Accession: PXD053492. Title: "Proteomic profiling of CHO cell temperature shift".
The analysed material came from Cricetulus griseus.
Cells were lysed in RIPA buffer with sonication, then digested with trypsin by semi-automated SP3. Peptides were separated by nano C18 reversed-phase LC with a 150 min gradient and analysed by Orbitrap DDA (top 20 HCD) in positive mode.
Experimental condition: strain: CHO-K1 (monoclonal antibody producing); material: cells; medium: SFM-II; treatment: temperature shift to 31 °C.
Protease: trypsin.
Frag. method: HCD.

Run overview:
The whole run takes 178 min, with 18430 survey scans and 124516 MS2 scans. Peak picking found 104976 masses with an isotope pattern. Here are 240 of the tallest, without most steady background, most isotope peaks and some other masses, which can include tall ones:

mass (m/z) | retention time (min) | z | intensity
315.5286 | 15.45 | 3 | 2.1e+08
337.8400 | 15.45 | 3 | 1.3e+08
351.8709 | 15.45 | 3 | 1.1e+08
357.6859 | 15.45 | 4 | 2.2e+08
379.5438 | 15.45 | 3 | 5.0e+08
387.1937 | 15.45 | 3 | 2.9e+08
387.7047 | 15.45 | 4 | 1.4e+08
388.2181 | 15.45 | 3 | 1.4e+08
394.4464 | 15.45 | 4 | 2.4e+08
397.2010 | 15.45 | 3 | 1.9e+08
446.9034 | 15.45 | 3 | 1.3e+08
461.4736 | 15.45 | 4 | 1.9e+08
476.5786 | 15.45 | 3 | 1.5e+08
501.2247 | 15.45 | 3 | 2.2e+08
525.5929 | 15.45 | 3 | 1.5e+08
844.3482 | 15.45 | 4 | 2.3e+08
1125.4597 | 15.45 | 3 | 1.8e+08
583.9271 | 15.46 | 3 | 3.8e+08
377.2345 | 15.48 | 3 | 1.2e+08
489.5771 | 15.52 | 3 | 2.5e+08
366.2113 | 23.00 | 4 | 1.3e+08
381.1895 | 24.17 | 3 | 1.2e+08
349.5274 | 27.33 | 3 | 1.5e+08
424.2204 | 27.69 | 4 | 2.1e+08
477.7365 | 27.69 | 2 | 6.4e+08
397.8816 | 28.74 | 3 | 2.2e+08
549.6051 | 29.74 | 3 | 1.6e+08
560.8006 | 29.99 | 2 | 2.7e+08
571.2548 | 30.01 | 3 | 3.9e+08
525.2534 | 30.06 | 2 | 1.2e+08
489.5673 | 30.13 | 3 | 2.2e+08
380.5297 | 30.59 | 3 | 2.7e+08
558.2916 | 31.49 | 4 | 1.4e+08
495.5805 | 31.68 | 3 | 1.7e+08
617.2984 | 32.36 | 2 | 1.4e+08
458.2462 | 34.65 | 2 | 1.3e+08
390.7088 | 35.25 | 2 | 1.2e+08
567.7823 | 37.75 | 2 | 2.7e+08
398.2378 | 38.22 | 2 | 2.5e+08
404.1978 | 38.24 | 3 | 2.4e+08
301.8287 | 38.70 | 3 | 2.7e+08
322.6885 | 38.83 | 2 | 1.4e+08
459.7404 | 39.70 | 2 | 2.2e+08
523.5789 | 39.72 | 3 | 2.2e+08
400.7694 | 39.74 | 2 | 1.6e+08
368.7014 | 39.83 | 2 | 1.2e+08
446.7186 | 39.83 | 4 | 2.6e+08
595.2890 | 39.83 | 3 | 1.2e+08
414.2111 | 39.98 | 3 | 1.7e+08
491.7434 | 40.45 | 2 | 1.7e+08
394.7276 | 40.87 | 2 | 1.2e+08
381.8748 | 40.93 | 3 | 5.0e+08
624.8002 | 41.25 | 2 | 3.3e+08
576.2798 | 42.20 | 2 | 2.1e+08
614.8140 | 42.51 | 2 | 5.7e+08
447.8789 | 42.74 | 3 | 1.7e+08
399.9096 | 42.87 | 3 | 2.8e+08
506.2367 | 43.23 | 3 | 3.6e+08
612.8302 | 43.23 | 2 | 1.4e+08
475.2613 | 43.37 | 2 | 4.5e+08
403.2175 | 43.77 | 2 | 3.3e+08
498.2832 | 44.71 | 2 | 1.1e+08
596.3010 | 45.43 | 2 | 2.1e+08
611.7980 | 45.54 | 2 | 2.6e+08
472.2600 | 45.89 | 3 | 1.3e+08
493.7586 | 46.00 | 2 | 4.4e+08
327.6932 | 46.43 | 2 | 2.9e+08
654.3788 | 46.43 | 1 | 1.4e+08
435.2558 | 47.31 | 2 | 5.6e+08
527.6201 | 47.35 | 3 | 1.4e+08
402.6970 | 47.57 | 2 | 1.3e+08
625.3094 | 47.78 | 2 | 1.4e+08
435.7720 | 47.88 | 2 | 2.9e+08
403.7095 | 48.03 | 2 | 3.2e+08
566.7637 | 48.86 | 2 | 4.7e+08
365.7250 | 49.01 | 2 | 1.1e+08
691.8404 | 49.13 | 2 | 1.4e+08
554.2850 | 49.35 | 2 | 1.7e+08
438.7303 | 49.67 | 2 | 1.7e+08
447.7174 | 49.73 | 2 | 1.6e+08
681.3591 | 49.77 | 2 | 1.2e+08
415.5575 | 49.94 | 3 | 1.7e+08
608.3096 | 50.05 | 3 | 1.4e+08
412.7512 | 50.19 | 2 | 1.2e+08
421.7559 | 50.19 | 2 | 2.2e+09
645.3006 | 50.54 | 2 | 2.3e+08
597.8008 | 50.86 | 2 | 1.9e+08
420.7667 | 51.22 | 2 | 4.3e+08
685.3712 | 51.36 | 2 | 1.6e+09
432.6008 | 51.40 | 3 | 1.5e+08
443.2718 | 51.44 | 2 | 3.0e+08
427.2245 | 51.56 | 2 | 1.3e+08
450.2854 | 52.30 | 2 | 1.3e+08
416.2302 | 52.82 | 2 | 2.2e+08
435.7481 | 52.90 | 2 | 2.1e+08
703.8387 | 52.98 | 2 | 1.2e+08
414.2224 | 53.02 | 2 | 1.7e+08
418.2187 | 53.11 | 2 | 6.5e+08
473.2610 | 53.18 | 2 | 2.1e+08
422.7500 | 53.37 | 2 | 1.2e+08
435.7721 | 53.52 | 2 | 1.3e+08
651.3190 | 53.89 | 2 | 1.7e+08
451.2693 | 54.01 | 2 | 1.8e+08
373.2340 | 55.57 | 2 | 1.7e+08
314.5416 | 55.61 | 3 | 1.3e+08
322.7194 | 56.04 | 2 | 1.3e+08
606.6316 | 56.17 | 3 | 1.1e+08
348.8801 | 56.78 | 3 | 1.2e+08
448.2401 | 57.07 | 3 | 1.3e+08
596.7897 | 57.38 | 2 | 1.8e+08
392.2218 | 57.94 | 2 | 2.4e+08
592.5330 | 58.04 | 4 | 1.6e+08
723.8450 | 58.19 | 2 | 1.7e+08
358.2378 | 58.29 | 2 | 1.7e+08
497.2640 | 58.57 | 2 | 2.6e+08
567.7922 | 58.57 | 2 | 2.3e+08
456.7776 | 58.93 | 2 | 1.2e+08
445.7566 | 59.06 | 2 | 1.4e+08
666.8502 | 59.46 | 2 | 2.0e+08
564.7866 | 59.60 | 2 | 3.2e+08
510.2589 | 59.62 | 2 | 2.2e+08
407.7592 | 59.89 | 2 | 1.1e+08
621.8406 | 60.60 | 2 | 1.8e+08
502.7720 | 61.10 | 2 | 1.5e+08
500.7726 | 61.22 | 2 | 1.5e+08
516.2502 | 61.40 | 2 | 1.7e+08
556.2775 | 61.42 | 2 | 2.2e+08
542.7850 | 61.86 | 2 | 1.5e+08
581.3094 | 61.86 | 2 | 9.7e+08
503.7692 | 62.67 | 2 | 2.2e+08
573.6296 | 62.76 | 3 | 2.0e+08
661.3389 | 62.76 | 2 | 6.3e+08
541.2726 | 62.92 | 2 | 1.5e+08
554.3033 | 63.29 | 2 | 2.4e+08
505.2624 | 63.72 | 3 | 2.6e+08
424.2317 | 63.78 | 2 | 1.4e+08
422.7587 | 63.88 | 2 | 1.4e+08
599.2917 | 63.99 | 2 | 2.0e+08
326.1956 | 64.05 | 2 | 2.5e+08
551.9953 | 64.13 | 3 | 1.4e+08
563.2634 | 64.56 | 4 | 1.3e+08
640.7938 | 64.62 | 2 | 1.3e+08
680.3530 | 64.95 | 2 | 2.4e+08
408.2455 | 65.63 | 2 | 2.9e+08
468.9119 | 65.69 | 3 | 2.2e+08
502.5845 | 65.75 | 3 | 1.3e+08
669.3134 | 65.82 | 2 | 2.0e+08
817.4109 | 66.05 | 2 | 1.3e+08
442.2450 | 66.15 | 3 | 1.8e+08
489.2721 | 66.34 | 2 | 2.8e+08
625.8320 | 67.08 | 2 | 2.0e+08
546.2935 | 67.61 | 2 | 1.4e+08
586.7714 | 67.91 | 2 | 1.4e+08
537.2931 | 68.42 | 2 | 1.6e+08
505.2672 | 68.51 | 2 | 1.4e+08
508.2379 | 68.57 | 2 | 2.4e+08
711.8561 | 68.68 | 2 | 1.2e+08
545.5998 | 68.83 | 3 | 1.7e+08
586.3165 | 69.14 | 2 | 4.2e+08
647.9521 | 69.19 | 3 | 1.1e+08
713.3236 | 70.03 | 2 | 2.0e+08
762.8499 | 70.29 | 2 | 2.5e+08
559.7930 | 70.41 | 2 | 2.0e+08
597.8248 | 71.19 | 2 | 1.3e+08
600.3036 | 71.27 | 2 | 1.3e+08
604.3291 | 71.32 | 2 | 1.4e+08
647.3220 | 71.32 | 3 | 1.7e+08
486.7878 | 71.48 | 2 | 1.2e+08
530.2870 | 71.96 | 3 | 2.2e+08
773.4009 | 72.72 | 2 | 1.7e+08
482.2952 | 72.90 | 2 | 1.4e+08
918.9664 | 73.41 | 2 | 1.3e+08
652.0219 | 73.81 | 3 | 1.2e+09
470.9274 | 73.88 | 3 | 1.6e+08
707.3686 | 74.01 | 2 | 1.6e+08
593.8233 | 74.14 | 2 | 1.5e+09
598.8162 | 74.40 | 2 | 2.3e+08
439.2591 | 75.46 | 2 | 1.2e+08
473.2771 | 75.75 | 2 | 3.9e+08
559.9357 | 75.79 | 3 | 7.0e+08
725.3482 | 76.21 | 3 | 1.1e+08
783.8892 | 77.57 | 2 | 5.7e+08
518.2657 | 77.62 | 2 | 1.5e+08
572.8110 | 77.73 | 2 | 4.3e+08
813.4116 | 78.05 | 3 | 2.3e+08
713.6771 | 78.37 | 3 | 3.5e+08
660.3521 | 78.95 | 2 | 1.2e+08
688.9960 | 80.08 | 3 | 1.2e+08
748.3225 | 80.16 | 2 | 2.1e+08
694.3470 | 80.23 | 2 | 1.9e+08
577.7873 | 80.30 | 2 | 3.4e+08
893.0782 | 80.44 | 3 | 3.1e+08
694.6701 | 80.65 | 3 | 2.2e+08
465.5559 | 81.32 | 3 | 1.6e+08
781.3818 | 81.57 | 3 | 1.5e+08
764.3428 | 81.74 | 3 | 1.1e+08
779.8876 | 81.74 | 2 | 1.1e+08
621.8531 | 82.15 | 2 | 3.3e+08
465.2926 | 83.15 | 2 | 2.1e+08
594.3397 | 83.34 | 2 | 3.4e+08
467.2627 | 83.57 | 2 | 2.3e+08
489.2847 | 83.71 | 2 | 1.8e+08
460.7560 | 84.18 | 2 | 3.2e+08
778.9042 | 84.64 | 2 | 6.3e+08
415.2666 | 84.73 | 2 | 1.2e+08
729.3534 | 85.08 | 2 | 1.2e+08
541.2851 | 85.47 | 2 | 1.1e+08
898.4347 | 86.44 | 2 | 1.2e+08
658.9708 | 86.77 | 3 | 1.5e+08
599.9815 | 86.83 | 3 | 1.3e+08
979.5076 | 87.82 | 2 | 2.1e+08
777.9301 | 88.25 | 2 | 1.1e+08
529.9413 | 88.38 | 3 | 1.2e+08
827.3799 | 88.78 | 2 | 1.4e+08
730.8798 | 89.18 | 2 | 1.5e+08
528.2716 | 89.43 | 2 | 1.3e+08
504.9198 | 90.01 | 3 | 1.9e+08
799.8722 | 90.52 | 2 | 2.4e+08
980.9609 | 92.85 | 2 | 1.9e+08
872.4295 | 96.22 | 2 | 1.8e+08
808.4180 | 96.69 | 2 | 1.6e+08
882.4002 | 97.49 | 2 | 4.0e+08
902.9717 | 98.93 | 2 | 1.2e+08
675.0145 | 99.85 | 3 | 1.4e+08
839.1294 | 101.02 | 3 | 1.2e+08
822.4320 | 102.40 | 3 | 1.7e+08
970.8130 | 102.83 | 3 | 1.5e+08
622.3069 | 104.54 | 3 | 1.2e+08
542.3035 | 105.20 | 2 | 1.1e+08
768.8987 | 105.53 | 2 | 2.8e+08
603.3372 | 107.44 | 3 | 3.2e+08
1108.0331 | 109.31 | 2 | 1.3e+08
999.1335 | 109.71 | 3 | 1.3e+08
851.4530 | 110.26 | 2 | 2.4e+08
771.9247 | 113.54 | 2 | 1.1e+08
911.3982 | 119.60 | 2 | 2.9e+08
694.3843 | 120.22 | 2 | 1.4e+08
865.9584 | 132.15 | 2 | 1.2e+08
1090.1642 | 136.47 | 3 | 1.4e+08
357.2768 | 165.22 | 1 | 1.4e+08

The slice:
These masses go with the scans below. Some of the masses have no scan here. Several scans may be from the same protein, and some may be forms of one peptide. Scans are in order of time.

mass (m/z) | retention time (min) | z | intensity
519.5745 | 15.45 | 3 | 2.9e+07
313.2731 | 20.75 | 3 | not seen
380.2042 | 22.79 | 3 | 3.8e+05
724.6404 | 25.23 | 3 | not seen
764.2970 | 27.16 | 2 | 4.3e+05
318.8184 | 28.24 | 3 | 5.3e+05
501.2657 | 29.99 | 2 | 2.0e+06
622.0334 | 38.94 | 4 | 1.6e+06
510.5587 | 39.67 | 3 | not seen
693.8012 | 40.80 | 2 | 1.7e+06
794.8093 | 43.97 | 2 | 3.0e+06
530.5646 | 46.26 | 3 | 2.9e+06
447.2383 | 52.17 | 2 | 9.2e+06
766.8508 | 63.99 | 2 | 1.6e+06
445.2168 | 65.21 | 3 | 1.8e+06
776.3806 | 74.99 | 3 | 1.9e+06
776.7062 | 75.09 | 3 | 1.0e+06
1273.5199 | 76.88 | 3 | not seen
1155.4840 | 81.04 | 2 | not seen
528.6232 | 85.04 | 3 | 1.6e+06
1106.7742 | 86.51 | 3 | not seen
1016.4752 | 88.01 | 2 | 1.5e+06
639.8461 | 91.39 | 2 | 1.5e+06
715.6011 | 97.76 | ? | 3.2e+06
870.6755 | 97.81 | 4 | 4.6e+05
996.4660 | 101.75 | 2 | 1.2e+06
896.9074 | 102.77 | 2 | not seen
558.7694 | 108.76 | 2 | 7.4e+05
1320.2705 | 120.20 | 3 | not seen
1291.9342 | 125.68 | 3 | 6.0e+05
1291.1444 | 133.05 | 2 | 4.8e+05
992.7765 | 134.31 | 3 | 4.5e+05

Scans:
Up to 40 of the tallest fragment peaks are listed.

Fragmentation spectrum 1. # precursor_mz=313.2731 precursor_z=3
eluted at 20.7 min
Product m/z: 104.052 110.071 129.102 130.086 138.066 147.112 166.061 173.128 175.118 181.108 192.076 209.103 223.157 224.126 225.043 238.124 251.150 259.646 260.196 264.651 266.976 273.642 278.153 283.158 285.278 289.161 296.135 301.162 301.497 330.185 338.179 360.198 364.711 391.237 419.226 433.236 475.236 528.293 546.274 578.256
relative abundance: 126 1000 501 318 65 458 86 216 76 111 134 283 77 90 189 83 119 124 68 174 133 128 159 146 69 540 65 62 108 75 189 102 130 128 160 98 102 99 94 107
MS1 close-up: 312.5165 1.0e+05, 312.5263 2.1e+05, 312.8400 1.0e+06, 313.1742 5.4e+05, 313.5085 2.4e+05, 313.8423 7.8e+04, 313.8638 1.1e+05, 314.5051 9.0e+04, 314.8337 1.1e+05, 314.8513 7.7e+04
Call: unidentified

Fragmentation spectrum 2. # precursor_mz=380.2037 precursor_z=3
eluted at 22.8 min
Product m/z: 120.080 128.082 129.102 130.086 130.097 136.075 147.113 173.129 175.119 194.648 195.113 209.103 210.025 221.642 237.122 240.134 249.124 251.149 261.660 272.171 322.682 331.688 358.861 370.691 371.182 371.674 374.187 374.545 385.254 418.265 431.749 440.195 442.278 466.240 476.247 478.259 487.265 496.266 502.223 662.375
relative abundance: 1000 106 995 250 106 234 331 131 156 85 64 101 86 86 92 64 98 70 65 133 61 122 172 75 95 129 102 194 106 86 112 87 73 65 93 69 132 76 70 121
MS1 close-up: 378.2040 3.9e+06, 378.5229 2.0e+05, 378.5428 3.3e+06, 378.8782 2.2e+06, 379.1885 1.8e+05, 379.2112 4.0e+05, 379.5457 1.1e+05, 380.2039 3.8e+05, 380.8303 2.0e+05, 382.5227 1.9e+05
Call: FETVHQIHK [secure]
Source protein: 55 kDa erythrocyte membrane protein (Mpp1, G3HV90)
Interpreted peaks:
- imm. F, 120.080
- y1-H2O, 129.102
- y1-NH3, 130.086
- y1, 147.113
- a2, 249.124
- y5 2+, 331.688
- b6 2+, 371.674
- y7 2+, 431.749
- internal TVHQ, 466.240
- y8-H2O 2+, 487.265
- y8 2+, 496.266
- y5, 662.375

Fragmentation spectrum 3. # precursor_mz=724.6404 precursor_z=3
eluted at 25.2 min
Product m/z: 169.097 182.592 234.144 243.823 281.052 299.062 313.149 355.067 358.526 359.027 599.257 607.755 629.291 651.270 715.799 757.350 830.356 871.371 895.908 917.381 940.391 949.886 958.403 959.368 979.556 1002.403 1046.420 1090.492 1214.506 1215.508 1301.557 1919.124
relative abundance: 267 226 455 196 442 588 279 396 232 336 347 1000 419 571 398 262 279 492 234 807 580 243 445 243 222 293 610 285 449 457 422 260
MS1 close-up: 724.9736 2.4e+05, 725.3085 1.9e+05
Call: APSQEGTAESPAEC(+57.02)QEEHSK [secure]
Source protein: 182 kDa tankyrase-1-binding protein (Tnks1bp1, A0A9J7JM77)
Interpreted peaks:
- b2, 169.097
- y2, 234.144
- internal PSQ, 313.149
- y10-NH3 2+, 599.257
- y10 2+, 607.755
- y5, 629.291
- y11 2+, 651.270
- y12 2+, 715.799
- y6, 757.350
- y15 2+, 830.356
- b9, 871.371
- y7, 917.381
- b10-H2O, 940.391
- y17-H2O 2+, 949.886
- b10, 958.403
- y18 2+, 1002.403
- y8, 1046.420
- y10, 1214.506
- y10 M+1, 1215.508
- y11, 1301.557

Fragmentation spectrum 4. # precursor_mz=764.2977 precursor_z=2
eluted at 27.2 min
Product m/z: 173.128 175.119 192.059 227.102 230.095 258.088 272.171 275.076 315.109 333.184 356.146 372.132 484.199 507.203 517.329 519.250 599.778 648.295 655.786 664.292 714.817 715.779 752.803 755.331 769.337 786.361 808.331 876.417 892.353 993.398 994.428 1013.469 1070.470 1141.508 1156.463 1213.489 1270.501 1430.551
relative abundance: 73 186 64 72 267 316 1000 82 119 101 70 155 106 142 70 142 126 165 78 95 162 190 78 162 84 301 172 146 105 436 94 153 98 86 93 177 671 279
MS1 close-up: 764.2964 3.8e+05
Call: PC(+57.02)GGYGQC(+57.02)EGEGTR [secure]
Source protein: protein disulfide-isomerase (Creld1, G3GX32)
Interpreted peaks:
- y1, 175.119
- a2, 230.095
- b2, 258.088
- b3, 315.109
- y3, 333.184
- b4, 372.132
- y5, 519.250
- y6, 648.295
- y13 2+, 715.779
- y7, 808.331
- y9, 993.398
- y10, 1156.463
- y11, 1213.489
- y12, 1270.501
- y13, 1430.551

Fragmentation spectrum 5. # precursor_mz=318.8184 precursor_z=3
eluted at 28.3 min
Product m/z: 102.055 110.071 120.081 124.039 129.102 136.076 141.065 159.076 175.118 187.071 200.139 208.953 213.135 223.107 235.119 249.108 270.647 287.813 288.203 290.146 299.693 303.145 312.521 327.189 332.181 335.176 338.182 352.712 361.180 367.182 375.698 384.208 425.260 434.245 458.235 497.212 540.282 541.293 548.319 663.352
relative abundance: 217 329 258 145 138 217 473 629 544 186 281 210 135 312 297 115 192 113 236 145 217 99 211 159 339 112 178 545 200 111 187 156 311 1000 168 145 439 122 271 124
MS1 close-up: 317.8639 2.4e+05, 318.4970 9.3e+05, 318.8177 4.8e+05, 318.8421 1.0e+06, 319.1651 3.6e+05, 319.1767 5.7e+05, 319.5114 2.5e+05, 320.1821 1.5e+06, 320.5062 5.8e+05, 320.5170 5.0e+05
Call: not identified

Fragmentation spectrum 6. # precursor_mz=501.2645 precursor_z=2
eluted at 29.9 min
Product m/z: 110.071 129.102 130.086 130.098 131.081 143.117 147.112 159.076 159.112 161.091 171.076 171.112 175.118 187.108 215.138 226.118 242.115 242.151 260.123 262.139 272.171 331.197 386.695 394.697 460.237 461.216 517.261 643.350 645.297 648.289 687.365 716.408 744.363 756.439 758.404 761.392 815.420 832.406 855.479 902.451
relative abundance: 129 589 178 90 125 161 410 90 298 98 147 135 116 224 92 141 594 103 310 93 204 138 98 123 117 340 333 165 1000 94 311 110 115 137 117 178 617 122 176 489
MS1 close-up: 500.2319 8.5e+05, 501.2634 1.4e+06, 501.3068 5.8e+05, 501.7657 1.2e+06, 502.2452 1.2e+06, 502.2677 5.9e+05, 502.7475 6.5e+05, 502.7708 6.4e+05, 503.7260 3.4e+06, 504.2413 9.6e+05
Call: VSGAGLGPSEK [secure]
Source protein: 182 kDa tankyrase-1-binding protein (Tnks1bp1, A0A9J7JM77)
Interpreted peaks:
- y1-H2O, 129.102
- y1-NH3, 130.086
- y1, 147.112
- a2, 159.112
- b2, 187.108
- b3-H2O, 226.118
- internal GPS, 242.115
- internal AGL, 242.151
- y4, 460.237
- y5, 517.261
- y7, 687.365
- y8, 758.404
- y9, 815.420
- y10, 902.451

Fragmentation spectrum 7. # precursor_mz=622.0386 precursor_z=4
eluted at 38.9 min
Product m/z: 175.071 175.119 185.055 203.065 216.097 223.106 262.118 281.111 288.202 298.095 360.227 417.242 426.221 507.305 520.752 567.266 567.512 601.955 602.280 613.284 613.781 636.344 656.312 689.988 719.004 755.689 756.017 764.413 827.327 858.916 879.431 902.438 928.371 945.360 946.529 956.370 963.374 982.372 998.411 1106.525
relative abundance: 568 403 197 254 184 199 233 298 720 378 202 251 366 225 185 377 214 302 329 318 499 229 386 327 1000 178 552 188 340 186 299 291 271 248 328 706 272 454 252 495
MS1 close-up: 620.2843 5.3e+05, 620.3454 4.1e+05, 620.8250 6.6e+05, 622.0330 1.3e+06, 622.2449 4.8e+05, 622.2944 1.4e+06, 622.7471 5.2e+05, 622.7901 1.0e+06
Call: DSQSTYSSHDKELQDQEFGKR [probable]
Source protein: 182 kDa tankyrase-1-binding protein (Tnks1bp1, A0A9J7JM77)
Interpreted peaks:
- a2, 175.071
- y1, 175.119
- b2-H2O, 185.055
- b2, 203.065
- y4, 507.305
- y15 3+, 601.955
- y5, 636.344
- y16 3+, 656.312
- y17 3+, 689.988
- y18 3+, 719.004
- y14 2+, 858.916
- y7, 879.431
- y15 2+, 902.438

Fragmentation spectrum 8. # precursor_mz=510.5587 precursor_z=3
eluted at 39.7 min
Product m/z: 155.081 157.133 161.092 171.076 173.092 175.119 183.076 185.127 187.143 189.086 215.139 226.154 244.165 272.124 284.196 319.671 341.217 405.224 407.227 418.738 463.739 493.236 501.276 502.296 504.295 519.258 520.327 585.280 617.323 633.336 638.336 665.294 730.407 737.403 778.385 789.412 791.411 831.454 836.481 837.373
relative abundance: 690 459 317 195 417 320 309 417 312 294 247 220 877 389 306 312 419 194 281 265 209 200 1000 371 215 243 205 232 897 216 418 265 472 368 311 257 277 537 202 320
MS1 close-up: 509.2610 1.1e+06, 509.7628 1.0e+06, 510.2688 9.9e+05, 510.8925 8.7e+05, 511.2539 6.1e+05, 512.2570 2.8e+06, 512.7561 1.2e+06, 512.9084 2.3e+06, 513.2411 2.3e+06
Call: EAC(+57.02)DQHGPDIYPK [secure]
Source protein: Oxygen-dependent coproporphyrinogen-III oxidase, mitochondrial (Cpox, A0A8C2M310)
Interpreted peaks:
- a2, 173.092
- b2-H2O, 183.076
- y2-H2O, 226.154
- y2, 244.165
- y3, 407.227
- y8 2+, 463.739
- y9-NH3 2+, 519.258
- y10 2+, 585.280
- y5-H2O, 617.323
- y11 2+, 665.294
- y7, 789.412

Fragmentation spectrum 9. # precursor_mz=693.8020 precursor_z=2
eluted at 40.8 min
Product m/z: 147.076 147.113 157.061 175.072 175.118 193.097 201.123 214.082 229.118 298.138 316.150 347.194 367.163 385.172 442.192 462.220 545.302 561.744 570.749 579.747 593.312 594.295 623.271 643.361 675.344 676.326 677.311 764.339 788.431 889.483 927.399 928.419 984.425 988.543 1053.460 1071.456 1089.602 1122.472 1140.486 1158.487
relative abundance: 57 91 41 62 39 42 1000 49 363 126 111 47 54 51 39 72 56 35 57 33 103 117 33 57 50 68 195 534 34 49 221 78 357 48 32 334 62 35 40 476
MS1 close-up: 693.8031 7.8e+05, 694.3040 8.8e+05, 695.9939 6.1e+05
Call: DLSSGYSSQDAEK [secure]
Source protein: 182 kDa tankyrase-1-binding protein (Tnks1bp1, A0A9J7JM77)
Interpreted peaks:
- internal SS-CO, 147.076
- y1, 147.113
- internal SS-H2O, 157.061
- internal SS, 175.072
- a2, 201.123
- b2, 229.118
- b3-H2O, 298.138
- b3, 316.150
- y3, 347.194
- b4-H2O, 385.172
- b5-H2O, 442.192
- y4, 462.220
- y11-H2O 2+, 570.749
- y11 2+, 579.747
- b6, 623.271
- y6, 677.311
- y7, 764.339
- y8, 927.399
- y9, 984.425
- y10-H2O, 1053.460
- y10, 1071.456
- y11-H2O, 1140.486
- y11, 1158.487

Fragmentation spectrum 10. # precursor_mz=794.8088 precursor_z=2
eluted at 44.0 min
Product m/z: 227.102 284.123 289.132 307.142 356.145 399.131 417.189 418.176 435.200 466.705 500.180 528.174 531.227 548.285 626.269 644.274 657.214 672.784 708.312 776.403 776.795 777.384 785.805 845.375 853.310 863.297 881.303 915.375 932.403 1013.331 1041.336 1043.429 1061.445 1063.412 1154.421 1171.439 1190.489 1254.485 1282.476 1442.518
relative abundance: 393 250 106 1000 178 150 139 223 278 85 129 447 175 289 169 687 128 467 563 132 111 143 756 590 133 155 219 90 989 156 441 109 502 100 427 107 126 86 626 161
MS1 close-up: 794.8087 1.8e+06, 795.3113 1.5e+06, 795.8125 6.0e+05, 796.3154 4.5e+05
Call: C(+39.99)TGPEESHC(+57.02)LQC(+57.02)K [favoured]
Source protein: protein disulfide-isomerase (Creld1, G3GX32), if the peptide is right
Interpreted peaks:
- internal PE, 227.102
- internal GPE, 284.123
- y2-H2O, 289.132
- y2, 307.142
- internal PEE, 356.145
- b4, 399.131
- y3-H2O, 417.189
- y3-NH3, 418.176
- y3, 435.200
- y7 2+, 466.705
- a5, 500.180
- b5, 528.174
- y8 2+, 531.227
- y4, 548.285
- y10 2+, 644.274
- b6, 657.214
- y11 2+, 672.784
- y5, 708.312
- p-H2O 2+, 785.805
- y6, 845.375
- a8, 853.310
- b8-H2O, 863.297
- b8, 881.303
- y7-NH3, 915.375
- y7, 932.403
- b9, 1041.336
- y8-H2O, 1043.429
- y8, 1061.445
- b10, 1154.421
- y9, 1190.489
- a11, 1254.485
- b11, 1282.476
- b12, 1442.518

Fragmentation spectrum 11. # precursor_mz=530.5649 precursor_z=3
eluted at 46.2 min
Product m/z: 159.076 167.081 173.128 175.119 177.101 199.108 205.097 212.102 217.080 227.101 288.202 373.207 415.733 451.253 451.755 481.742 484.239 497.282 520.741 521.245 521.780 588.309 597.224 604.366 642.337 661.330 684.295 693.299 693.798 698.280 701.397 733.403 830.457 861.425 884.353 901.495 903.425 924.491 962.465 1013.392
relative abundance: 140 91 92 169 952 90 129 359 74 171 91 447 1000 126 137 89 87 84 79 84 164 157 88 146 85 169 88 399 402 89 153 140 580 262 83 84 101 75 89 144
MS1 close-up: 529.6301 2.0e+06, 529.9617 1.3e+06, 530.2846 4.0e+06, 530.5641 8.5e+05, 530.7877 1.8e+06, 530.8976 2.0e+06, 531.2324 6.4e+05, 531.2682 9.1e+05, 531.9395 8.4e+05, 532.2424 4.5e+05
Call: GFSEEHNTWEPEK [probable]
Source protein: Chromobox 5 (HP1 alpha, Q6E6J6)
Interpreted peaks:
- a2, 177.101
- b2, 205.097
- y3, 373.207
- y4-H2O, 484.239
- y8 2+, 520.741
- y8 2+ M+1, 521.245
- y11-H2O 2+, 684.295
- y11 2+, 693.299
- y11 2+ M+1, 693.798
- b8-H2O, 884.353
- y7, 903.425

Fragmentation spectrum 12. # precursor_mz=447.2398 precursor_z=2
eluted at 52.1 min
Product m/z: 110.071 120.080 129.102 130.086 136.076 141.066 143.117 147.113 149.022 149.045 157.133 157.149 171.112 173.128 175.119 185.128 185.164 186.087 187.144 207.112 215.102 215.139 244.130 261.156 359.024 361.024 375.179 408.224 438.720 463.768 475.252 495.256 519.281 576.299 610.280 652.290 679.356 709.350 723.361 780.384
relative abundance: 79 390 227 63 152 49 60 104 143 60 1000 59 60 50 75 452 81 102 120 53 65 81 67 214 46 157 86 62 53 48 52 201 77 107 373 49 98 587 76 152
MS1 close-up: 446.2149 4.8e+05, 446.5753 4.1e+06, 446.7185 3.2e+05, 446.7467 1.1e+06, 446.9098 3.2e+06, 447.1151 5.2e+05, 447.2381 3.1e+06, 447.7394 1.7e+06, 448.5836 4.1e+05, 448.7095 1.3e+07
Call: ALVDSFNK [secure]
Source protein: protein disulfide-isomerase (Creld1, G3GX32)
Interpreted peaks:
- imm. F, 120.080
- y1-H2O, 129.102
- y1-NH3, 130.086
- y1, 147.113
- a2, 157.133
- b2, 185.128
- internal VD, 215.102
- y2-NH3, 244.130
- y2, 261.156
- y3, 408.224
- y4, 495.256
- y5, 610.280
- y6, 709.350

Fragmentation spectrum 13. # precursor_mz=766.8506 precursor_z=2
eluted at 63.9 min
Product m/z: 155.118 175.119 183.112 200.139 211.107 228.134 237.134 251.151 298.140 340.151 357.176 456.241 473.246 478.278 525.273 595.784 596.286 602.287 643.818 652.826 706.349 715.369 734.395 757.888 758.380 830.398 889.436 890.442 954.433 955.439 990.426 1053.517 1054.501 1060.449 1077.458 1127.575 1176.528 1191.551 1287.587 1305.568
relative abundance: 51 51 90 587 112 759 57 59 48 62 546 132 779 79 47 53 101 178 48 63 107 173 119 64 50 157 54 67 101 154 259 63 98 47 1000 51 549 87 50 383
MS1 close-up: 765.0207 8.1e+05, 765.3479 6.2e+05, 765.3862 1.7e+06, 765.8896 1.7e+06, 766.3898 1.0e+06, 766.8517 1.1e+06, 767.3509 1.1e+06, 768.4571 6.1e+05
Call: NLEVSC(+57.02)DLEPGGSR [secure]
Source protein: 182 kDa tankyrase-1-binding protein (Tnks1bp1, A0A9J7JM77)
Interpreted peaks:
- y1, 175.119
- a2, 200.139
- b2-NH3, 211.107
- b2, 228.134
- b3-NH3, 340.151
- b3, 357.176
- b4, 456.241
- y5, 473.246
- y6, 602.287
- y7, 715.369
- y8, 830.398
- y9, 990.426
- b9, 1060.449
- y10, 1077.458
- y11, 1176.528
- y12, 1305.568

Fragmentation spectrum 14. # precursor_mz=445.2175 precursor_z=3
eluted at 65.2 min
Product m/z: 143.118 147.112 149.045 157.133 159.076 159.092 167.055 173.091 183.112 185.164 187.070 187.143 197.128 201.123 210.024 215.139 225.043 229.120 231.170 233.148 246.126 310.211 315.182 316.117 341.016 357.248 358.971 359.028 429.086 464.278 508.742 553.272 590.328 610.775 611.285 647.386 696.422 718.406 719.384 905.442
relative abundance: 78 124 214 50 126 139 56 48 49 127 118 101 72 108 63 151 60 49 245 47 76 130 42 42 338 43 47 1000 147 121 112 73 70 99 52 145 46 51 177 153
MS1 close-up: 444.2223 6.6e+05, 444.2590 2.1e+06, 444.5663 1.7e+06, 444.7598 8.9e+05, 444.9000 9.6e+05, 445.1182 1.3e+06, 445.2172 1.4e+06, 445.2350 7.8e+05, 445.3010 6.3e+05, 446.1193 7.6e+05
Call: LDAEWEEWKK [secure]
Source protein: Protein CTLA-2-beta (I79_023037, G3IGW0)
Interpreted peaks:
- y1, 147.112
- imm. W, 159.092
- a2, 201.123
- b2, 229.120
- y7-H2O 2+, 508.742
- y8 2+, 553.272
- y4, 590.328
- y9 2+, 610.775
- y5, 719.384
- y6, 905.442

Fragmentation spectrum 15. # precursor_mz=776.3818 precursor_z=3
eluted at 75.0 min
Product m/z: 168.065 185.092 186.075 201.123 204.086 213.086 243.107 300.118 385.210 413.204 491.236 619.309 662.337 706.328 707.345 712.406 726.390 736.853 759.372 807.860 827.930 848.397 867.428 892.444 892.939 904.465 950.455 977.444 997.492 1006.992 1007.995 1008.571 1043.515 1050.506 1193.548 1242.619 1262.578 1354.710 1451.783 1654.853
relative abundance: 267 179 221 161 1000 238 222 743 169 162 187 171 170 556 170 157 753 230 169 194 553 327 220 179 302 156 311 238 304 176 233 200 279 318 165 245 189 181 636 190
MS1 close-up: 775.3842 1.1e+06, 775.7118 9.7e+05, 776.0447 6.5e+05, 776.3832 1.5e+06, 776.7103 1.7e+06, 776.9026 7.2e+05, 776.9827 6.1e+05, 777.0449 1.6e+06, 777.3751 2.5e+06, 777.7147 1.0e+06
Call: AGVSISVVHGNLSEEAASQMQGR [probable]
Source protein: Oxygen-dependent coproporphyrinogen-III oxidase, mitochondrial (Cpox, A0A8C2M310)
Interpreted peaks:
- y4, 491.236
- y6, 706.328
- y15 2+, 807.860
- y8, 848.397
- y18 2+, 950.455
- y9, 977.444
- y19 2+, 1006.992
- y20 2+, 1050.506

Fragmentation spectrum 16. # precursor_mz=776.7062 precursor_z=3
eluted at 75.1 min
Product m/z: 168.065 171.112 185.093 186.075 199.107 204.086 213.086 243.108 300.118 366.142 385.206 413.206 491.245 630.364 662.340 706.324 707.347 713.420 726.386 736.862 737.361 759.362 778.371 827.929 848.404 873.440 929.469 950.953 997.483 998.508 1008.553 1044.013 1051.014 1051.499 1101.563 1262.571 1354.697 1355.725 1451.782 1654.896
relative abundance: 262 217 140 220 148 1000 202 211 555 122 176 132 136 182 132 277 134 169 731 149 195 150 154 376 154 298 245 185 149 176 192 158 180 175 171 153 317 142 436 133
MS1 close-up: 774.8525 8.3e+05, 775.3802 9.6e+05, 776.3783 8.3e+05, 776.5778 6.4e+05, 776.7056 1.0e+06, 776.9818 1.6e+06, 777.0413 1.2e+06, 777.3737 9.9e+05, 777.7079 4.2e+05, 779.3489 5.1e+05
Against scan 15, the neutral mass is about 0.97 Da heavier. Recurring here: scan 15's y4, y6 and y8. Moved by the same mass, divided by the ion's charge: scan 15's y18 2+ to 950.953, y20 2+ to 1051.014.
Call: AGVSISVVHGN(+0.98)LSEEAASQMQGR [uncertain]
Source protein: Oxygen-dependent coproporphyrinogen-III oxidase, mitochondrial (Cpox, A0A8C2M310), if the peptide is right
Interpreted peaks:
- y4, 491.245
- y6, 706.324
- b8, 713.420
- y7-H2O, 759.362
- y8, 848.404
- y18 2+, 950.953
- y20 2+, 1051.014

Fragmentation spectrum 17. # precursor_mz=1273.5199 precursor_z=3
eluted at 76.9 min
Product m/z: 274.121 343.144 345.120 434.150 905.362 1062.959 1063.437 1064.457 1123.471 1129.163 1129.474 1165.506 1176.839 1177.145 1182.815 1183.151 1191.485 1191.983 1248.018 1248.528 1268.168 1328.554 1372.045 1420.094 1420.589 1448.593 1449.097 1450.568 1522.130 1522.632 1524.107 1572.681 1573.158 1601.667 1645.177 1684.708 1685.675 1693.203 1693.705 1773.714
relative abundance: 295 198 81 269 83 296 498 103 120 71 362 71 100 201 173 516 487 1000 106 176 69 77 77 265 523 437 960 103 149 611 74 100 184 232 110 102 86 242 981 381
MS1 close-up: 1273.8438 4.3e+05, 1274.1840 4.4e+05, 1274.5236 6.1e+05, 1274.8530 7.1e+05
Call: LC(+57.02)C(+57.02)PSGTFGPSC(+57.02)LPC(+57.02)PGGTERPC(+57.02)GGYGQC(+57.02)EGEGTR [probable]
Source protein: protein disulfide-isomerase (Creld1, G3GX32)
Interpreted peaks:
- b2, 274.121
- internal C(+57.02)PS, 345.120
- b3, 434.150
- b8-H2O, 905.362
- y20 2+, 1062.959
- y22 2+, 1191.485
- y22 2+ M+1, 1191.983
- y23 2+, 1248.018
- y23 2+ M+1, 1248.528
- y26 2+, 1420.094
- y26 2+ M+1, 1420.589
- y27 2+, 1448.593
- y27 2+ M+1, 1449.097
- y28 2+, 1522.130
- y29 2+, 1572.681
- y32-NH3 2+, 1684.708
- y32 2+, 1693.203
- b16-H2O, 1773.714

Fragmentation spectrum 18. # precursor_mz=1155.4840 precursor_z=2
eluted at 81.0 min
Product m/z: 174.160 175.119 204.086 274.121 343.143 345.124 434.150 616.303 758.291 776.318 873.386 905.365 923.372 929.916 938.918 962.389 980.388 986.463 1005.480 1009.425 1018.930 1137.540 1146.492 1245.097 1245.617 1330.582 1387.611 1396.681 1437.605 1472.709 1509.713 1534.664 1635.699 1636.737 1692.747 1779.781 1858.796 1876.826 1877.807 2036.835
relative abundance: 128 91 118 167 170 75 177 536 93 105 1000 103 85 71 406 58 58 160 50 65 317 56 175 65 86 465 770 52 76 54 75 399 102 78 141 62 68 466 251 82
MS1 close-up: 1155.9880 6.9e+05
Relative to scan 17, the neutral mass is about 1508.58 Da lighter. Recurring here: that scan's b2 and b3. Shifted by that mass, divided by the ion's charge: that scan's y32 2+ to 938.918 (y18 2+ here).
Call: LC(+57.02)C(+57.02)PSGTFGPSC(+57.02)LPC(+57.02)PGGTER [secure]
Source protein: protein disulfide-isomerase (Creld1, G3GX32)
Interpreted peaks:
- y1, 175.119
- b2, 274.121
- internal C(+57.02)PS, 345.124
- b3, 434.150
- y6, 616.303
- b7-H2O, 758.291
- b7, 776.318
- y8, 873.386
- b8-H2O, 905.365
- b8, 923.372
- y18-H2O 2+, 929.916
- y18 2+, 938.918
- b9-H2O, 962.389
- b9, 980.388
- y9, 986.463
- y19 2+, 1018.930
- y10, 1146.492
- y12, 1330.582
- y13, 1387.611
- b13, 1437.605
- b14, 1534.664
- y15, 1635.699
- y16, 1692.747
- y17, 1779.781
- y18-H2O, 1858.796
- y18, 1876.826
- y19, 2036.835

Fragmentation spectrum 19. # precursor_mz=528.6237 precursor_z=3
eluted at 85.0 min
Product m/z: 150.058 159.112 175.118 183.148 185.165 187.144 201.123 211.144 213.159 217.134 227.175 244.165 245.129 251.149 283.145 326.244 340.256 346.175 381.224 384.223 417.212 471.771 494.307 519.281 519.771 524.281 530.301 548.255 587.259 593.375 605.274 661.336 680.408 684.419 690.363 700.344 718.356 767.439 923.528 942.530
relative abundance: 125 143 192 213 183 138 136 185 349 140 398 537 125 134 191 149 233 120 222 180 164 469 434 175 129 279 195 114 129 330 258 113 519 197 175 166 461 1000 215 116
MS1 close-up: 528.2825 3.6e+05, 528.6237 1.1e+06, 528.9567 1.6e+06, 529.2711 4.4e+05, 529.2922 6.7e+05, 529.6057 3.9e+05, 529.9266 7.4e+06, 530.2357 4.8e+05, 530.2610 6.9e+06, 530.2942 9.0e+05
Call: LPFTAMGVSSVIHPK [secure]
Source protein: Oxygen-dependent coproporphyrinogen-III oxidase, mitochondrial (Cpox, A0A8C2M310)
Interpreted peaks:
- a2, 183.148
- internal VI-CO, 185.165
- b2, 211.144
- internal VI, 213.159
- internal PF-CO, 217.134
- y2, 244.165
- internal PF, 245.129
- internal IH, 251.149
- internal PFT, 346.175
- y3, 381.224
- y7 2+, 384.223
- internal PFTA, 417.212
- y4, 494.307
- b5, 530.301
- internal PFTAM, 548.255
- y5, 593.375
- internal PFTAMG, 605.274
- b6, 661.336
- y6, 680.408
- a7, 690.363
- b7-H2O, 700.344
- b7, 718.356
- y7, 767.439
- y9, 923.528

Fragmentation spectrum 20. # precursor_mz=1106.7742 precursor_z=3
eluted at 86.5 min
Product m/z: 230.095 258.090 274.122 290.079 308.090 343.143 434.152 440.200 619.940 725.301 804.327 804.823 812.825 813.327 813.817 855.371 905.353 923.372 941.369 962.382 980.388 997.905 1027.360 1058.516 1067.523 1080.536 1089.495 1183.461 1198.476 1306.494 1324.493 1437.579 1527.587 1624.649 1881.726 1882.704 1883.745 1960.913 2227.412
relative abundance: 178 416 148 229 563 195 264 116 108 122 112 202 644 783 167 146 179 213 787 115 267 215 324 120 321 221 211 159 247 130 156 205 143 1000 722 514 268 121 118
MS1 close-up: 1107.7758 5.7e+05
Relative to scan 17, this peptide measures about 500.24 Da lighter. Shared peaks include that scan's b2 and b3. Moved by the same mass, divided by the ion's charge: scan 17's y20 2+ to 812.825 (y15 2+ here), y22 2+ to 941.369 (y17 2+ here), y23 2+ to 997.905 (y18 2+ here), y27 2+ to 1198.476 (y22 2+ here).
Call: LC(+57.02)C(+57.02)PSGTFGPSC(+57.02)LPC(+57.02)PGGTERPC(+57.02)GGYGQC(+57.02)E [probable]
Source protein: protein disulfide-isomerase (Creld1, G3GX32)
Interpreted peaks:
- internal C(+57.02)P-CO, 230.095
- internal C(+57.02)P, 258.090
- b2, 274.122
- y2-H2O, 290.079
- y2, 308.090
- b3, 434.152
- y15 2+, 812.825
- y15 2+ M+1, 813.327
- b8-H2O, 905.353
- b8, 923.372
- y17 2+, 941.369
- b9-H2O, 962.382
- b9, 980.388
- y18 2+, 997.905
- y9, 1027.360
- y10, 1183.461
- y22 2+, 1198.476
- b12-H2O, 1306.494
- b12, 1324.493
- b13, 1437.579
- y14, 1527.587
- y15, 1624.649
- y17, 1881.726

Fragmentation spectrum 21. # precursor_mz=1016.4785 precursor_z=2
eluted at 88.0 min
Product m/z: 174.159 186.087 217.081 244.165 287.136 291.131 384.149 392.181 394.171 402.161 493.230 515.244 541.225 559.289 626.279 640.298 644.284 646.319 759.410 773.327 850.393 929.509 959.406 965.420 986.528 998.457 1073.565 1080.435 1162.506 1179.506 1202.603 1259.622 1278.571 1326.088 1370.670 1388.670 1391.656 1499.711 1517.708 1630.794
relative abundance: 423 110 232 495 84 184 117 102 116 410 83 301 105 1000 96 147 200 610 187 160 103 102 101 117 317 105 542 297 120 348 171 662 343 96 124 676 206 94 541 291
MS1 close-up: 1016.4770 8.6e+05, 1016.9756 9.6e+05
Call: DTGQLEEGESGGLLSPSMPK [secure]
Source protein: 182 kDa tankyrase-1-binding protein (Tnks1bp1, A0A9J7JM77)
Interpreted peaks:
- internal GQ, 186.087
- b2, 217.081
- y2, 244.165
- internal TGQ, 287.136
- b4-H2O, 384.149
- b4, 402.161
- b5, 515.244
- y5, 559.289
- b6-H2O, 626.279
- b6, 644.284
- y6, 646.319
- y7, 759.410
- b7, 773.327
- y9, 929.509
- y10, 986.528
- y11, 1073.565
- y12, 1202.603
- y13, 1259.622
- y14-H2O, 1370.670
- y14, 1388.670
- y15-H2O, 1499.711
- y15, 1517.708
- y16, 1630.794

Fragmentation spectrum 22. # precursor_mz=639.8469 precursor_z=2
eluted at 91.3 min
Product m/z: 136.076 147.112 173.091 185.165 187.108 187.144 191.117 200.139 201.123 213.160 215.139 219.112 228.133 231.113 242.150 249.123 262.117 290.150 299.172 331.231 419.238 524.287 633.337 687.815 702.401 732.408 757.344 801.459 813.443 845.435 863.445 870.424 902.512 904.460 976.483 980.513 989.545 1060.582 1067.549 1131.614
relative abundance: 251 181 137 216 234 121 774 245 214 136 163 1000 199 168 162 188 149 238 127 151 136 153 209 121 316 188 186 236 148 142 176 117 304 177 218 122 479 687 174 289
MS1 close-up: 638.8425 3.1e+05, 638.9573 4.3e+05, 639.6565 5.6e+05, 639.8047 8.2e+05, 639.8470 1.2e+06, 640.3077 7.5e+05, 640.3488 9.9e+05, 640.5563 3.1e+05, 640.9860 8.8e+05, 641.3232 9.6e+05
Call: FAASTVEEILAK [secure]
Source protein: 182 kDa tankyrase-1-binding protein (Tnks1bp1, A0A9J7JM77)
Interpreted peaks:
- y1, 147.112
- a2, 191.117
- y2-H2O, 200.139
- y2-NH3, 201.123
- b2, 219.112
- b3, 290.150
- y3, 331.231
- y6, 702.401
- y7, 801.459
- y8, 902.512
- y9, 989.545
- y10, 1060.582
- y11, 1131.614

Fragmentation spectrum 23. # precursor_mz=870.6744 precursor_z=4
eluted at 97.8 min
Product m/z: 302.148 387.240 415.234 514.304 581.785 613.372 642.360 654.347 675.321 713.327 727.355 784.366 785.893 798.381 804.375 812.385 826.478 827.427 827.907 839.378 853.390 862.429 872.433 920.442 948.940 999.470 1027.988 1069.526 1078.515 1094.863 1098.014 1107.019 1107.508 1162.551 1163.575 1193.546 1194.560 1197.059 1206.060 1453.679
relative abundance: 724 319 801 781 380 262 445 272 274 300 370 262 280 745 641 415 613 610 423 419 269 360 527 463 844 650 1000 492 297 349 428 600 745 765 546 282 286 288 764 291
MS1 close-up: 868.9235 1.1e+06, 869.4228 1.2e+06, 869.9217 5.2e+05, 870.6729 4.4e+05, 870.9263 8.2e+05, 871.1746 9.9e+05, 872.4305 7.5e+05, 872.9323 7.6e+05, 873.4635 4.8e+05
Call: VVPGFIVQGGDPTGTGTGGESIYGAPFKDEFHSR [probable]
Source protein: Spliceosome-associated protein CWC27 homolog (Cwc27, G3HXI0)
Interpreted peaks:
- internal PGF, 302.148
- internal PGFI, 415.234
- internal PGFIV, 514.304
- y9 2+, 581.785
- b6, 613.372
- internal PGFIVQ, 642.360
- y5, 675.321
- y12 2+, 727.355
- y23 3+, 804.375
- y16 2+, 920.442
- y17 2+, 948.940
- y18 2+, 999.470
- y19 2+, 1027.988
- y20 2+, 1078.515
- y21-H2O 2+, 1098.014
- y21 2+, 1107.019
- y9, 1162.551
- y23-H2O 2+, 1197.059
- y23 2+, 1206.060
- y12, 1453.679

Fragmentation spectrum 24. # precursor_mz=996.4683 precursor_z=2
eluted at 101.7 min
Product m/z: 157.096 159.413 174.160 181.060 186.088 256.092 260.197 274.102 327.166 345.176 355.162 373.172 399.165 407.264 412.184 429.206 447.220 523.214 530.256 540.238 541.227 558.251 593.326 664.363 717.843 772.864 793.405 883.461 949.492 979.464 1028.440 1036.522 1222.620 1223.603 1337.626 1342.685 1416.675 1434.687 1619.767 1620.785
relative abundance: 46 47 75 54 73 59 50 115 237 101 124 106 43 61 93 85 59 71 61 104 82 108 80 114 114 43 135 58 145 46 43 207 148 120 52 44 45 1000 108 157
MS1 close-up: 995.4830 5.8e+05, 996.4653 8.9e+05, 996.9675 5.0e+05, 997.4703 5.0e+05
Call: ESGVGQPDWSGVEAGEFLK [secure]
Source protein: 182 kDa tankyrase-1-binding protein (Tnks1bp1, A0A9J7JM77)
Interpreted peaks:
- internal GV, 157.096
- internal GQ, 186.088
- b3-H2O, 256.092
- y2, 260.197
- b3, 274.102
- a4, 345.176
- b4-H2O, 355.162
- b4, 373.172
- internal PDW, 399.165
- y3, 407.264
- b5-H2O, 412.184
- internal GEFL, 447.220
- a6, 530.256
- b6-H2O, 540.238
- b6-NH3, 541.227
- b6, 558.251
- y5, 593.326
- y6, 664.363
- y13 2+, 717.843
- y14-H2O 2+, 772.864
- y7, 793.405
- y9, 949.492
- y10, 1036.522
- y11, 1222.620
- y12, 1337.626
- y13-H2O, 1416.675
- y13, 1434.687
- y15, 1619.767

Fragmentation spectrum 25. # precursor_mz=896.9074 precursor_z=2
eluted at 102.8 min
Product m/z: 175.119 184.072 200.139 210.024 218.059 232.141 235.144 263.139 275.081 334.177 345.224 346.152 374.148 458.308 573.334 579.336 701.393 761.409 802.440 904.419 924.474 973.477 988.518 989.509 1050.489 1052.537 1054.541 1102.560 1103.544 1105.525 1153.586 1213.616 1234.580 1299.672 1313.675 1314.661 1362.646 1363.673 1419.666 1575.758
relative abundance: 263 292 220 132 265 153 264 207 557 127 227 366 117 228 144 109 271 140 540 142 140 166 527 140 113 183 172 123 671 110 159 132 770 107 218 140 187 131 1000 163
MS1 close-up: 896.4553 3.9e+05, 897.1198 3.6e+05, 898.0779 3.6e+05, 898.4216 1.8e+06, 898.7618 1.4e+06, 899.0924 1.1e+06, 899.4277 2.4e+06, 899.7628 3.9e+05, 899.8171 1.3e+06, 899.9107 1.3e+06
Call: GC(+57.02)GVGQMDWTQDLGLR [secure]
Source protein: 182 kDa tankyrase-1-binding protein (Tnks1bp1, A0A9J7JM77)
Interpreted peaks:
- y1, 175.119
- b2, 218.059
- b3, 275.081
- y3, 345.224
- a4, 346.152
- b4, 374.148
- y4, 458.308
- y5, 573.334
- y6, 701.393
- y7, 802.440
- y8, 988.518
- y9, 1103.544
- y10, 1234.580
- y11, 1362.646
- y12, 1419.666
- y14, 1575.758

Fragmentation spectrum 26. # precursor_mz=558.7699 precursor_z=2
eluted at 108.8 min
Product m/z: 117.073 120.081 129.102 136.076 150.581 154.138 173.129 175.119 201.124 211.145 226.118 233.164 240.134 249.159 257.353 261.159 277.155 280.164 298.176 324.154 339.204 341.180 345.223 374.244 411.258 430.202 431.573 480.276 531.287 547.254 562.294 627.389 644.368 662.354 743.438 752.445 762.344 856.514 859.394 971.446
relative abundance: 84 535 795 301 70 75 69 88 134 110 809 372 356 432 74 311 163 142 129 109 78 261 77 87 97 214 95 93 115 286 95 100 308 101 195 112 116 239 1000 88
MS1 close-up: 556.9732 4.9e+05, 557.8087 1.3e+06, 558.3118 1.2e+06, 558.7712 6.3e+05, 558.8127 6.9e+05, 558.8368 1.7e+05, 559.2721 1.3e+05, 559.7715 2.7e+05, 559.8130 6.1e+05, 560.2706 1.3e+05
Call: unassigned

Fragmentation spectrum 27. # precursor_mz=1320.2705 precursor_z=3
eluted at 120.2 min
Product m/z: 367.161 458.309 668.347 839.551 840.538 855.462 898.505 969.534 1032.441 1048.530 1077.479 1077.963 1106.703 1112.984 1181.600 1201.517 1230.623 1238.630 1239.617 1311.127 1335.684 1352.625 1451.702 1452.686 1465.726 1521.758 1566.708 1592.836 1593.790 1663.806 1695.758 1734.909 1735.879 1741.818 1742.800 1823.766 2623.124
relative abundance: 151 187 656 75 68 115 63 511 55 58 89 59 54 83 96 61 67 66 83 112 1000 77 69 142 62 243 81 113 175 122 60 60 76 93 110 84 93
Call: VDIDEFDENKFVDEQEEAAAAAGEPGPDPAEVDGLLR picked at isotope +1 [probable]
Source protein: Actin-related protein 2/3 complex subunit 5 (A0A8C2M903)
Interpreted peaks:
- internal PGPD, 367.161
- y4, 458.309
- y13 2+, 668.347
- y8-NH3, 855.462
- y9, 969.534
- b17-H2O 2+, 1032.441
- y11, 1181.600
- y12, 1238.630
- y13, 1335.684
- b11, 1352.625
- y15, 1521.758
- b13, 1566.708
- y17, 1663.806
- b14, 1695.758
- b15, 1823.766
- b24, 2623.124

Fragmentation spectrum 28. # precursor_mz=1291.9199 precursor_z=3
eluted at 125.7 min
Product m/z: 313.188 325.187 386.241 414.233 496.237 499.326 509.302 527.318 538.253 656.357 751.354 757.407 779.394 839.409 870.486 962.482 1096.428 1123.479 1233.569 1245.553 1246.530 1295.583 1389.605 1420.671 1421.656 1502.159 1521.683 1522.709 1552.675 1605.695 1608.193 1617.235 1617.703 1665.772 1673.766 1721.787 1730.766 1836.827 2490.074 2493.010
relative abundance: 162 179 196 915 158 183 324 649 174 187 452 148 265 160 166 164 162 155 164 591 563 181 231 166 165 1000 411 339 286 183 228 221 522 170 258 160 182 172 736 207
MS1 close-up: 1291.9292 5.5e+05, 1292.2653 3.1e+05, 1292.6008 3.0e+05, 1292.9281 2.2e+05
Call: LTQAIIETPESTVPEAEVEDDEGWMSHVLQFEDK picked at isotope +1 [probable]
Source protein: Spliceosome-associated protein CWC27 homolog (Cwc27, G3HXI0)
Interpreted peaks:
- internal QAI, 313.188
- b3-H2O, 325.187
- a4, 386.241
- b4, 414.233
- a5, 499.326
- b5-H2O, 509.302
- b5, 527.318
- y4, 538.253
- y6, 779.394
- b8, 870.486
- y19-H2O 2+, 1123.479
- y10, 1233.569
- y21 2+, 1245.553
- y26 2+, 1502.159
- y27 2+, 1552.675
- y28-H2O 2+, 1608.193
- y28 2+, 1617.235
- y29 2+, 1673.766
- y30-NH3 2+, 1721.787
- y21, 2490.074

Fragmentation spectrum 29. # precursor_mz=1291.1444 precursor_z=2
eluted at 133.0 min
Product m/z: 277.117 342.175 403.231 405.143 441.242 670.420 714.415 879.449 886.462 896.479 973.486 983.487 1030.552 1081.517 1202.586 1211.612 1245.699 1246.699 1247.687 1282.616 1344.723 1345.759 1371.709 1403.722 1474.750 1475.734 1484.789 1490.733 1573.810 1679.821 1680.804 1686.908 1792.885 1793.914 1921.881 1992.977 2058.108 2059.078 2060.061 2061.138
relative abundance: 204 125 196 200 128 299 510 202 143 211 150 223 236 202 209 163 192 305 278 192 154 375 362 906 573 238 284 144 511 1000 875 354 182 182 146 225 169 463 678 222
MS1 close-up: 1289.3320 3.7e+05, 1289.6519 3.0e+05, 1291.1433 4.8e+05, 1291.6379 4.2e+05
Call: no peptide assigned

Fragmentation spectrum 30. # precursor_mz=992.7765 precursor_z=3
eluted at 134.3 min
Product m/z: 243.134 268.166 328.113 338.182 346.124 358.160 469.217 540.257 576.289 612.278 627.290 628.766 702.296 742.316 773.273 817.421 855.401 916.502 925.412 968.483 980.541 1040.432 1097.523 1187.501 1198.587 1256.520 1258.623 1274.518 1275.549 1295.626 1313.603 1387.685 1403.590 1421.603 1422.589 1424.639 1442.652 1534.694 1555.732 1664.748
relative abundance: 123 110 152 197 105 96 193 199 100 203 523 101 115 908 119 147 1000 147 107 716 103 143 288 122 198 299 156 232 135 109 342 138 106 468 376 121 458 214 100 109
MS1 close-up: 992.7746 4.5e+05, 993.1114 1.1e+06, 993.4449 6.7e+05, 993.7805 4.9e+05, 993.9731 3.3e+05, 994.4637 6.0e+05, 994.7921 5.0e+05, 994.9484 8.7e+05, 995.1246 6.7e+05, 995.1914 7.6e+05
Call: GPLPSC(+57.02)PSEDFSFIEDTEILDSAMYR [secure]
Source protein: 182 kDa tankyrase-1-binding protein (Tnks1bp1, A0A9J7JM77)
Interpreted peaks:
- internal IE, 243.134
- b3, 268.166
- internal EDT-H2O, 328.113
- y2, 338.182
- internal EDT, 346.124
- internal IED, 358.160
- y3, 469.217
- y4, 540.257
- b6, 612.278
- y5, 627.290
- y6, 742.316
- y7, 855.401
- b9, 925.412
- y8, 968.483
- b10, 1040.432
- y9, 1097.523
- b11, 1187.501
- y10, 1198.587
- b12-H2O, 1256.520
- b12, 1274.518
- y11, 1313.603
- b13-H2O, 1403.590
- b13, 1421.603
- y12-H2O, 1424.639
- y12, 1442.652
- b14, 1534.694
- y13, 1555.732

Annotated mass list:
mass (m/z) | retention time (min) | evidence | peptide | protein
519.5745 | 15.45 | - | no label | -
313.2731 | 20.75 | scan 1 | no label | -
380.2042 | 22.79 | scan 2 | FETVHQIHK | Mpp1
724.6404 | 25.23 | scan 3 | APSQEGTAESPAEC(+57.02)QEEHSK | Tnks1bp1
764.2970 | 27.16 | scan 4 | PC(+57.02)GGYGQC(+57.02)EGEGTR | Creld1
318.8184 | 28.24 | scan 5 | no label | -
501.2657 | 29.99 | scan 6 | VSGAGLGPSEK | Tnks1bp1
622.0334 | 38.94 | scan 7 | DSQSTYSSHDKELQDQEFGKR | Tnks1bp1
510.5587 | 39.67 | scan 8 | EAC(+57.02)DQHGPDIYPK | Cpox
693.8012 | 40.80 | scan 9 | DLSSGYSSQDAEK | Tnks1bp1
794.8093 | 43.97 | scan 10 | C(+39.99)TGPEESHC(+57.02)LQC(+57.02)K (uncertain) | Creld1, if the peptide is right
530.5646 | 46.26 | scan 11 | GFSEEHNTWEPEK | HP1 alpha
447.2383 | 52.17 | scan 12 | ALVDSFNK | Creld1
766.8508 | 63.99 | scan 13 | NLEVSC(+57.02)DLEPGGSR | Tnks1bp1
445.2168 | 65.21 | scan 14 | LDAEWEEWKK | Protein CTLA-2-beta (G3IGW0)
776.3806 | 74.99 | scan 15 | AGVSISVVHGNLSEEAASQMQGR | Cpox
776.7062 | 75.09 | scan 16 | AGVSISVVHGN(+0.98)LSEEAASQMQGR (uncertain) | Cpox, if the peptide is right
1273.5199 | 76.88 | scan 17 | LC(+57.02)C(+57.02)PSGTFGPSC(+57.02)LPC(+57.02)PGGTERPC(+57.02)GGYGQC(+57.02)EGEGTR | Creld1
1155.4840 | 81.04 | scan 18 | LC(+57.02)C(+57.02)PSGTFGPSC(+57.02)LPC(+57.02)PGGTER | Creld1
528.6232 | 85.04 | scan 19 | LPFTAMGVSSVIHPK | Cpox
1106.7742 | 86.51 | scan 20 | LC(+57.02)C(+57.02)PSGTFGPSC(+57.02)LPC(+57.02)PGGTERPC(+57.02)GGYGQC(+57.02)E | Creld1
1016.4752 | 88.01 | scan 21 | DTGQLEEGESGGLLSPSMPK | Tnks1bp1
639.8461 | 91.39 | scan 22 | FAASTVEEILAK | Tnks1bp1
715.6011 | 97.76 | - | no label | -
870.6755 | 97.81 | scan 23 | VVPGFIVQGGDPTGTGTGGESIYGAPFKDEFHSR | Cwc27
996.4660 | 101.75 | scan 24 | ESGVGQPDWSGVEAGEFLK | Tnks1bp1
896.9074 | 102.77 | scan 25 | GC(+57.02)GVGQMDWTQDLGLR | Tnks1bp1
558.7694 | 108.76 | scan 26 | no label | -
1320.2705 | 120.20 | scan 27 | VDIDEFDENKFVDEQEEAAAAAGEPGPDPAEVDGLLR picked at isotope +1 | Actin-related protein 2/3 complex subunit 5 (A0A8C2M903)
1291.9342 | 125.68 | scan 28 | LTQAIIETPESTVPEAEVEDDEGWMSHVLQFEDK picked at isotope +1 | Cwc27
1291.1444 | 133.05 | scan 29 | no label | -
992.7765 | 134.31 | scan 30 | GPLPSC(+57.02)PSEDFSFIEDTEILDSAMYR | Tnks1bp1

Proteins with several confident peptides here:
- Scans 3, 6, 7, 9, 13, 21, 22, 24, 25 and 30: 10 peptides of 182 kDa tankyrase-1-binding protein (Tnks1bp1, A0A9J7JM77). These scans cover residues 152-163, 213-232, 834-854, 888-900, 989-1008, 1106-1116, 1226-1244, 1293-1322 and 1519-1544 of its 1701 residues.
- Scans 4, 12, 17, 18 and 20: 5 peptides of protein disulfide-isomerase (Creld1, G3GX32). These scans cover residues 51-58 and 141-175 of its 420 residues. Scan 10 may belong here too.
- Scans 8, 15 and 19: 3 peptides of Oxygen-dependent coproporphyrinogen-III oxidase, mitochondrial (Cpox, A0A8C2M310). These scans cover residues 192-214, 225-239 and 291-303 of its 443 residues. Scan 16 may belong here too.
- Scans 23 and 28: 2 peptides of Spliceosome-associated protein CWC27 homolog (Cwc27, G3HXI0). These scans cover residues 57-90 and 395-428 of its 471 residues.